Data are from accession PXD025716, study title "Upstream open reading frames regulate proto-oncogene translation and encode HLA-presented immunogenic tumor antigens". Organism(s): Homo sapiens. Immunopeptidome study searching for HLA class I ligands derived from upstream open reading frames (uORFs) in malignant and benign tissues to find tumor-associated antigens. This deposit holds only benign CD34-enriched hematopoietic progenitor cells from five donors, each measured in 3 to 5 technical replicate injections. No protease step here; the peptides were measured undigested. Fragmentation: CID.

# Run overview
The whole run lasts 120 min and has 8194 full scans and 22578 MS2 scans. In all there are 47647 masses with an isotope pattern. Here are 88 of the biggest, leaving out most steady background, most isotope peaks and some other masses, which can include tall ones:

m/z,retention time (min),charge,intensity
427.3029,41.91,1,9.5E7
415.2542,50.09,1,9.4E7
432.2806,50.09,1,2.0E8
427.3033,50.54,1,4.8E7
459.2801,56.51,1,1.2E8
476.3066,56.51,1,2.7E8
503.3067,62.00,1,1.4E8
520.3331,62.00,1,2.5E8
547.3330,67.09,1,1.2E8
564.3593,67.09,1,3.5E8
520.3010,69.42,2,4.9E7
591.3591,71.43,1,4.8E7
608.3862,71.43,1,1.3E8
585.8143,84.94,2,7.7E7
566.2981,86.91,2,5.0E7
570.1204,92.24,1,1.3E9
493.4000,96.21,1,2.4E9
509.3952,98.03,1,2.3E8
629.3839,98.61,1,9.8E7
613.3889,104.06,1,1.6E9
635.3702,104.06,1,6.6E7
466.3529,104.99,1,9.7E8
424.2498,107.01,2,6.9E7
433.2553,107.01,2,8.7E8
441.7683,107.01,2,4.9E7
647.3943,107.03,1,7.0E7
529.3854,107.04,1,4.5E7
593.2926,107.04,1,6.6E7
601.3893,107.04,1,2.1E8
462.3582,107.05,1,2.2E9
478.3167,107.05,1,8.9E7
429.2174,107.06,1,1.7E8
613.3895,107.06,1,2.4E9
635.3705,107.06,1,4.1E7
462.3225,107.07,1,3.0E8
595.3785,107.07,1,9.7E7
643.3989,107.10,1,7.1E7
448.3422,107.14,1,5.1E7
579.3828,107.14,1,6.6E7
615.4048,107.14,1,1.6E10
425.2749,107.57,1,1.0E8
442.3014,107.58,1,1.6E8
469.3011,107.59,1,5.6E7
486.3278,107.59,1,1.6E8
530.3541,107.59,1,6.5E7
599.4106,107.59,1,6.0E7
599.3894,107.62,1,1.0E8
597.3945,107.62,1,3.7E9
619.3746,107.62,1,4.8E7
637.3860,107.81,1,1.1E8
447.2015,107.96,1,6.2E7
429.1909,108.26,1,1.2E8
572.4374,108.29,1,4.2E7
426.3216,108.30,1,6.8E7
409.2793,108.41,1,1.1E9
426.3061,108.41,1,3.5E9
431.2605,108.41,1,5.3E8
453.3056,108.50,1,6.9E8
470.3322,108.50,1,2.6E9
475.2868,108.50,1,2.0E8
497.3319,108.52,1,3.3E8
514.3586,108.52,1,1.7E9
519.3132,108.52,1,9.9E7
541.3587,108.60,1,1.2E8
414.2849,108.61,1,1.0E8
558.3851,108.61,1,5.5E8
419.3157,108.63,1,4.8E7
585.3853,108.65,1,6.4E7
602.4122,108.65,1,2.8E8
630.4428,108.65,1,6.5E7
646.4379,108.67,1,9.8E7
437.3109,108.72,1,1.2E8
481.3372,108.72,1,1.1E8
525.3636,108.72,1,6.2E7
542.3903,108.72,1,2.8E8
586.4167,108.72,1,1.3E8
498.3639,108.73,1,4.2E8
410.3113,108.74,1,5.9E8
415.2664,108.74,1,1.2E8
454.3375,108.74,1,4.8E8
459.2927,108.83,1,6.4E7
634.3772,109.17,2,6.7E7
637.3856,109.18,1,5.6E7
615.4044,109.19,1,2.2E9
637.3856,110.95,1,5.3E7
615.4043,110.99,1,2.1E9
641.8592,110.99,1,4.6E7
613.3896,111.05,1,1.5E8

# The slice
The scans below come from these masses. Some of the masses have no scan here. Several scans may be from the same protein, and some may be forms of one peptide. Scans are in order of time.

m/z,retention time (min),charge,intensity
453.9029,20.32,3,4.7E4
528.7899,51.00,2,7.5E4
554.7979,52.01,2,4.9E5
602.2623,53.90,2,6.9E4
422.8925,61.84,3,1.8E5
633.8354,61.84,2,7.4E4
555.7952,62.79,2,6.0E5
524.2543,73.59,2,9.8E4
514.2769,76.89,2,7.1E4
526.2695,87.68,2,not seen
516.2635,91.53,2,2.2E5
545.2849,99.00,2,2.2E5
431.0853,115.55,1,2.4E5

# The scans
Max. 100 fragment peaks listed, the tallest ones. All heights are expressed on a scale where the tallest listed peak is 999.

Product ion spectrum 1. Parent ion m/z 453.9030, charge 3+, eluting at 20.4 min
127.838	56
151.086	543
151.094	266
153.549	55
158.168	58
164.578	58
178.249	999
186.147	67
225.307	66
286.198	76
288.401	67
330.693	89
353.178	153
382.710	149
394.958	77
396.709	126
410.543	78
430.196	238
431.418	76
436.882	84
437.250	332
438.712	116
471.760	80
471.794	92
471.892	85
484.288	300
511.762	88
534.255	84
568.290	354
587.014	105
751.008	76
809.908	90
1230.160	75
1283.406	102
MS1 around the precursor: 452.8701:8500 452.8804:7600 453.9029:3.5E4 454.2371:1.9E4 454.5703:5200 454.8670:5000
Proposed sequence: RVVEGNHMVYR, near certain
Protein: Cytohesin-2 (CYTH2, Q99418)
Fragment matches: y3 = 437.250, y4 = 568.290, y5++ = 353.178, y7++ = 438.712, b4 = 484.288, b7++ = 396.709, b9++ = 511.762, y7-NH3++ = 430.196

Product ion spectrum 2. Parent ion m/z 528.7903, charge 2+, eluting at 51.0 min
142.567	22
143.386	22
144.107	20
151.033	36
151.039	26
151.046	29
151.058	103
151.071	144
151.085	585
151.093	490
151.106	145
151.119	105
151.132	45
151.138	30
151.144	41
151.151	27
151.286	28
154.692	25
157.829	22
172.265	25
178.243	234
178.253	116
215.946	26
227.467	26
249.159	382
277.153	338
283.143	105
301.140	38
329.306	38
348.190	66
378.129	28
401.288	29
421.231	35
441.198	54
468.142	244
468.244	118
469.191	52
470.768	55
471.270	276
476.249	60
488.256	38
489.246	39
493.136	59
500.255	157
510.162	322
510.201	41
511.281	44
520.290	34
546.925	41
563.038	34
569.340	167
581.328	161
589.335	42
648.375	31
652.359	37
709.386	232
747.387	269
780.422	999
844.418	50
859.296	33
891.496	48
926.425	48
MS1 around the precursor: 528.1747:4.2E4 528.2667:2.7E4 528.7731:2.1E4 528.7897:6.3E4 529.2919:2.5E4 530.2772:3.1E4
Proposed sequence: IYAGAIKSSF, near certain
Protein: Solute carrier family 12 member 6 (SLC12A6, Q9UHW9)
Fragment matches: y4 = 468.244, y5 = 581.328, y6 = 652.359, y7 = 709.386, y8 = 780.422, b2 = 277.153, b3 = 348.190, b5 = 476.249, b6 = 589.335, b9 = 891.496, a2 = 249.159

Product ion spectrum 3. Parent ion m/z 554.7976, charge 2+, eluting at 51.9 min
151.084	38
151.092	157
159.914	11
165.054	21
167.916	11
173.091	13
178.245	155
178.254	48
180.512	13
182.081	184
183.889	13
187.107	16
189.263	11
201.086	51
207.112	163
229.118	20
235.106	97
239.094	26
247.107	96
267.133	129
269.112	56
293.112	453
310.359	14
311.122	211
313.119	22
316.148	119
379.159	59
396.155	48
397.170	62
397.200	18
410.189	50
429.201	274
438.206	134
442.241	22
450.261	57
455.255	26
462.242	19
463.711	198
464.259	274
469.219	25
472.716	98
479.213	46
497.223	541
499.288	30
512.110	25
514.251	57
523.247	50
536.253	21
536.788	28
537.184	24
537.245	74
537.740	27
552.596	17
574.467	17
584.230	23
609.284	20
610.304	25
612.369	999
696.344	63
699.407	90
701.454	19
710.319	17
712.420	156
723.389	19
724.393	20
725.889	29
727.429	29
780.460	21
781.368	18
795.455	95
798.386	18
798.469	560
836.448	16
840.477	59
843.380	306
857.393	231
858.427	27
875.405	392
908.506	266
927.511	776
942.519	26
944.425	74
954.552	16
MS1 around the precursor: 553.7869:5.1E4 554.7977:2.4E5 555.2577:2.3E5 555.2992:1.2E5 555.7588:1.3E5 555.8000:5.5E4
Proposed sequence: AEGKLISVEY, near certain
Protein: Sterile alpha motif domain-containing protein 9-like (SAMD9L, Q8IVG5)
Fragment matches: y1 = 182.081, y2 = 311.122, y3 = 410.189, y4 = 497.223, y5 = 610.304, y6 = 723.389, y8 = 908.506, b2 = 201.086, b5 = 499.288, b6 = 612.369, b7 = 699.407, b8 = 798.469, b9 = 927.511, b9++ = 464.259, y2-H2O = 293.112, y4-H2O = 479.213, b8-H2O = 780.460, b9-H2O++ = 455.255, a2 = 173.091, internal-SV = 187.107, internal-VE = 229.118, internal-SVE = 316.148
Probable second peptide in the scan: AYPHNLM[Oxidation]TF (2+), giving b2 = 235.106, y2 = 267.133, b4 = 469.219, b6 = 696.344, b7 = 843.380, y7 = 875.405, b8 = 944.425

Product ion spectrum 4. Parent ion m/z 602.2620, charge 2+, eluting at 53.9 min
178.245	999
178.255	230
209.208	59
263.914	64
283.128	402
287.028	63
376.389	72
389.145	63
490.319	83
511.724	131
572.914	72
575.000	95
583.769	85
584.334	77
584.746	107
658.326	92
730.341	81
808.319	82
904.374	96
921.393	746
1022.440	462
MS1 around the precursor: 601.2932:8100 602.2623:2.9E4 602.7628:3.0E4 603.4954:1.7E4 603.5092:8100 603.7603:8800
Proposed sequence: QESEYGNITY, very likely
Protein: Tyrosine-protein phosphatase non-receptor type 6 (PTPN6, P29350)
Fragment matches: y2 = 283.128, y6 = 730.341, b8 = 921.393, b9 = 1022.440, b8-NH3 = 904.374

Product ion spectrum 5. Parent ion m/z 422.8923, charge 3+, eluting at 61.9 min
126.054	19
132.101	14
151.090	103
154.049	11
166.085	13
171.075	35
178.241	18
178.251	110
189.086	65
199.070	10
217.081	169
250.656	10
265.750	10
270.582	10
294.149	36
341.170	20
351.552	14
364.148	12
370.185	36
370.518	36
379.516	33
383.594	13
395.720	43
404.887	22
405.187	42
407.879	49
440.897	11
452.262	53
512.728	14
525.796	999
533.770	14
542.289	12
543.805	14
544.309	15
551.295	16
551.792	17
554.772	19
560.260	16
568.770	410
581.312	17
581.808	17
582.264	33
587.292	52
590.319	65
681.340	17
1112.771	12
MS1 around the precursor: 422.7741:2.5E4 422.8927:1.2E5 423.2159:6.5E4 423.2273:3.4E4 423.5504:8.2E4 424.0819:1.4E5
Proposed sequence: SEFLGKRPWF, near certain
Protein: Glutathione S-transferase Mu 1 (GSTM1, P09488) (or a close relative)
Fragment matches: y1 = 166.085, y6++ = 395.720, y7++ = 452.262, y8++ = 525.796, y9++ = 590.319, b2 = 217.081, b3 = 364.148, b9++ = 551.295, y9-H2O++ = 581.312, y9-NH3++ = 581.808, b2-H2O = 199.070, b9-H2O++ = 542.289, a2 = 189.086, b9++ M+1 = 551.792

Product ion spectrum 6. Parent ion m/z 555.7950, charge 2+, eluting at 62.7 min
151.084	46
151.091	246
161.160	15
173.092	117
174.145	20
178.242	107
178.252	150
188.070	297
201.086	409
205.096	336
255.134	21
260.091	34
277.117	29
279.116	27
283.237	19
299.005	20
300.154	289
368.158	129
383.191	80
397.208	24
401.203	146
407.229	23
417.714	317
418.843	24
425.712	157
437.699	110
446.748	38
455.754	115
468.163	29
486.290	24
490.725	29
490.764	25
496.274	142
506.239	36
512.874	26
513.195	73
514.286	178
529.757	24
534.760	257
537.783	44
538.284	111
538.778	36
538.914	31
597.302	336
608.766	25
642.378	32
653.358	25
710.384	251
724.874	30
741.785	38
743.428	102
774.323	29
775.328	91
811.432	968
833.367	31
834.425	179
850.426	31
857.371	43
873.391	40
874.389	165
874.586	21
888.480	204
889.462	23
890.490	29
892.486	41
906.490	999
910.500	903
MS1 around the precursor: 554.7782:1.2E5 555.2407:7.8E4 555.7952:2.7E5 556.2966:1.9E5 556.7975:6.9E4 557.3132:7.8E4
Proposed sequence: AEVTLKTYW, near certain
Protein: Phenylalanine--tRNA ligase alpha subunit (FARSA, Q9Y285)
Fragment matches: y1 = 205.096, y2 = 368.158, y4 = 597.302, y5 = 710.384, y6 = 811.432, y7 = 910.500, y7++ = 455.754, b2 = 201.086, b3 = 300.154, b4 = 401.203, b5 = 514.286, b6 = 642.378, b7 = 743.428, b8 = 906.490, y7-H2O = 892.486, y7-H2O++ = 446.748, b4-H2O = 383.191, b5-H2O = 496.274, b8-H2O = 888.480, b8-NH3 = 889.462, a2 = 173.092, a5 = 486.290

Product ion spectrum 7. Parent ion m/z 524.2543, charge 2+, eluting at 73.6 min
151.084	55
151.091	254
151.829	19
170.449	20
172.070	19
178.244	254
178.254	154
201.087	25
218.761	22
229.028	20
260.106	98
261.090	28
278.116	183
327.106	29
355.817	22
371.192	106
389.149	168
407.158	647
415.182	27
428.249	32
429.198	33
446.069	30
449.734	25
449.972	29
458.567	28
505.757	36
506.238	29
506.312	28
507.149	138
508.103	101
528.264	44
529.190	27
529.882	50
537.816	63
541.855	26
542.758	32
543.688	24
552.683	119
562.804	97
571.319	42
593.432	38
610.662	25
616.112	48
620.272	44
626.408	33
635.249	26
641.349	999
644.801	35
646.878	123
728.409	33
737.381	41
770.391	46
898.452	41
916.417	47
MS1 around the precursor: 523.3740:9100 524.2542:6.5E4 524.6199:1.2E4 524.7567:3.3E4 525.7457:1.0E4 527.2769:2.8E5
Proposed sequence: AEVDIIEQM, near certain
Protein: ELL-associated factor 1 (EAF1, Q96JC9)
Fragment matches: y2 = 278.116, y3 = 407.158, b2 = 201.087, b4 = 415.182, b5 = 528.264, b6 = 641.349, b7 = 770.391, b8 = 898.452, y2-H2O = 260.106, y2-NH3 = 261.090, y3-H2O = 389.149, internal-IEQ = 371.192

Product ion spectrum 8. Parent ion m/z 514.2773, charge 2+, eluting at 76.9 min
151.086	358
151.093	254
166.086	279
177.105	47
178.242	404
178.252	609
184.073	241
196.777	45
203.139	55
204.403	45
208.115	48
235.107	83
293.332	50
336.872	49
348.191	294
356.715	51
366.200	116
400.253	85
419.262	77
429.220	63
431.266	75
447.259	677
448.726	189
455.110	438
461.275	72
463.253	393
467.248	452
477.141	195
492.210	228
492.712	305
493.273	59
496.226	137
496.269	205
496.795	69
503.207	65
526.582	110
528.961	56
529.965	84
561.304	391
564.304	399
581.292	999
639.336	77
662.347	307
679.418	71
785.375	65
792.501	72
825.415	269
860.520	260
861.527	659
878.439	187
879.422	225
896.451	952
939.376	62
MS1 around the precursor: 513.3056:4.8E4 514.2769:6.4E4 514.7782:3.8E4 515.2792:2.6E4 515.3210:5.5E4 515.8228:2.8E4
Proposed sequence: AYLVNTYAL, near certain
Protein: Mitochondrial carrier homolog 2 (MTCH2, Q9Y6C9)
Fragment matches: y2 = 203.139, y3 = 366.200, y4 = 467.248, y5 = 581.292, b2 = 235.107, b3 = 348.191, b4 = 447.259, b5 = 561.304, b6 = 662.347, b7 = 825.415, b8 = 896.451, b8-H2O = 878.439, b8-NH3 = 879.422, a4 = 419.262

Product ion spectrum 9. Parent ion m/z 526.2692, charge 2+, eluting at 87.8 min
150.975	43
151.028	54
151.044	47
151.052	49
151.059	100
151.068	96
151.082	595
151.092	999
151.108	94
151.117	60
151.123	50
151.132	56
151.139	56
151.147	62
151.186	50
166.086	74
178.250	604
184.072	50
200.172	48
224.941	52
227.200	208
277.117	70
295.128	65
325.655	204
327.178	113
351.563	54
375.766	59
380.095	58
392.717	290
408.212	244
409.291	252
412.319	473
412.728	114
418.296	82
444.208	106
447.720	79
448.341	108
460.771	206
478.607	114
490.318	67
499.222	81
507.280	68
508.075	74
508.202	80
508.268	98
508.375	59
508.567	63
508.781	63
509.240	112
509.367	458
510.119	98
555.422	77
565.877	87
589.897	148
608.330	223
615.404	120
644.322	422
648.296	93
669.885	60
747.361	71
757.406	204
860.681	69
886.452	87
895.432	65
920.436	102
Proposed sequence: SENISLIEF, near certain
Protein: DNA primase large subunit (PRIM2, P49643)
Fragment matches: y1 = 166.086, y2 = 295.128, y3 = 408.212, y5 = 608.330, b4 = 444.208, b6 = 644.322, b7 = 757.406, b8 = 886.452, y2-H2O = 277.117

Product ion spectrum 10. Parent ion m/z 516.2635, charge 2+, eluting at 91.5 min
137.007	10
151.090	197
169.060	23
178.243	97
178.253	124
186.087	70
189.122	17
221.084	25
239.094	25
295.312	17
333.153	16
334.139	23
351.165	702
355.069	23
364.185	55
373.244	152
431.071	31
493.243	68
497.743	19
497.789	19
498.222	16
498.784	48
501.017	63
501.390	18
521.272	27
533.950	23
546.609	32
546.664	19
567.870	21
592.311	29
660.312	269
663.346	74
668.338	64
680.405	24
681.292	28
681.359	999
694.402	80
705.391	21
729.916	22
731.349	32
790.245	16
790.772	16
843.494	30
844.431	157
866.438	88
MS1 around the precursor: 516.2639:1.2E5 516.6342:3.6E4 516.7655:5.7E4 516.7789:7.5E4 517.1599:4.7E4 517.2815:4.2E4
Proposed sequence: VYTFGLGQF, near certain
Protein: X-linked retinitis pigmentosa GTPase regulator (RPGR, Q92834)
Fragment matches: y3 = 351.165, y5 = 521.272, y6 = 668.338, b3 = 364.185, b6 = 681.359, b8 = 866.438, y3-H2O = 333.153, y3-NH3 = 334.139, b4-H2O = 493.243, b6-H2O = 663.346, internal-GQ = 186.087

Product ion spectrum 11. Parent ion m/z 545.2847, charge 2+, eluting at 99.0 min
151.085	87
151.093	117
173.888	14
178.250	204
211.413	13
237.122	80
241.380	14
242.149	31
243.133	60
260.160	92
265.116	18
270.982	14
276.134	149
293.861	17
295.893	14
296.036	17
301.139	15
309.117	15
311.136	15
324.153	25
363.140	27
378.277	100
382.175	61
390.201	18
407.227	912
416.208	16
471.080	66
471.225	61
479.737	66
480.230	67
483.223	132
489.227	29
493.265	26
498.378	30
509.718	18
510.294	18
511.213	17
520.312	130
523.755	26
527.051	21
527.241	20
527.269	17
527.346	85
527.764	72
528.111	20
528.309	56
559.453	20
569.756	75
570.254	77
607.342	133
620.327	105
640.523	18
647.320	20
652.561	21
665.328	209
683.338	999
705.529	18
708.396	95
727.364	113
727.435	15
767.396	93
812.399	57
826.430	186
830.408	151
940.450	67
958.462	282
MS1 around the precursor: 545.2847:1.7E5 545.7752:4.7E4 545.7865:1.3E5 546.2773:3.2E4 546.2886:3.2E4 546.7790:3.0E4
Proposed sequence: FYATSIFQL, near certain
Protein: Serine/threonine-protein kinase 36 (STK36, Q9NRP7)
Fragment matches: y2 = 260.160, y3 = 407.227, y4 = 520.312, y5 = 607.342, y6 = 708.396, b2 = 311.136, b3 = 382.175, b4 = 483.223, b5 = 570.254, b6 = 683.338, b7 = 830.408, b8 = 958.462, y2-H2O = 242.149, y2-NH3 = 243.133, y3-NH3 = 390.201, b6-H2O = 665.328, b7-H2O = 812.399, b8-H2O = 940.450, internal-FQ = 276.134

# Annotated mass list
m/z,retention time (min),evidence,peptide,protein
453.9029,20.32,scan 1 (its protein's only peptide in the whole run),RVVEGNHMVYR,CYTH2 (rests on one peptide)
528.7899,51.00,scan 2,IYAGAIKSSF,SLC12A6
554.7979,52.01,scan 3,AEGKLISVEY,SAMD9L
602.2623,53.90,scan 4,QESEYGNITY,PTPN6
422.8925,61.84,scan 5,SEFLGKRPWF,GSTM1 (or a close relative)
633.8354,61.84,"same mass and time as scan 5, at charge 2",SEFLGKRPWF,GSTM1 (or a close relative)
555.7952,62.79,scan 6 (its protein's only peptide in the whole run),AEVTLKTYW,FARSA (rests on one peptide)
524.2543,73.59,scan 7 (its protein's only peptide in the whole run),AEVDIIEQM,EAF1 (rests on one peptide)
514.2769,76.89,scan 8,AYLVNTYAL,MTCH2
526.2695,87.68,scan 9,SENISLIEF,PRIM2
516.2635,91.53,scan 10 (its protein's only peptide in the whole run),VYTFGLGQF,RPGR (rests on one peptide)
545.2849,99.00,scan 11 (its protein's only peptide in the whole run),FYATSIFQL,STK36 (rests on one peptide)
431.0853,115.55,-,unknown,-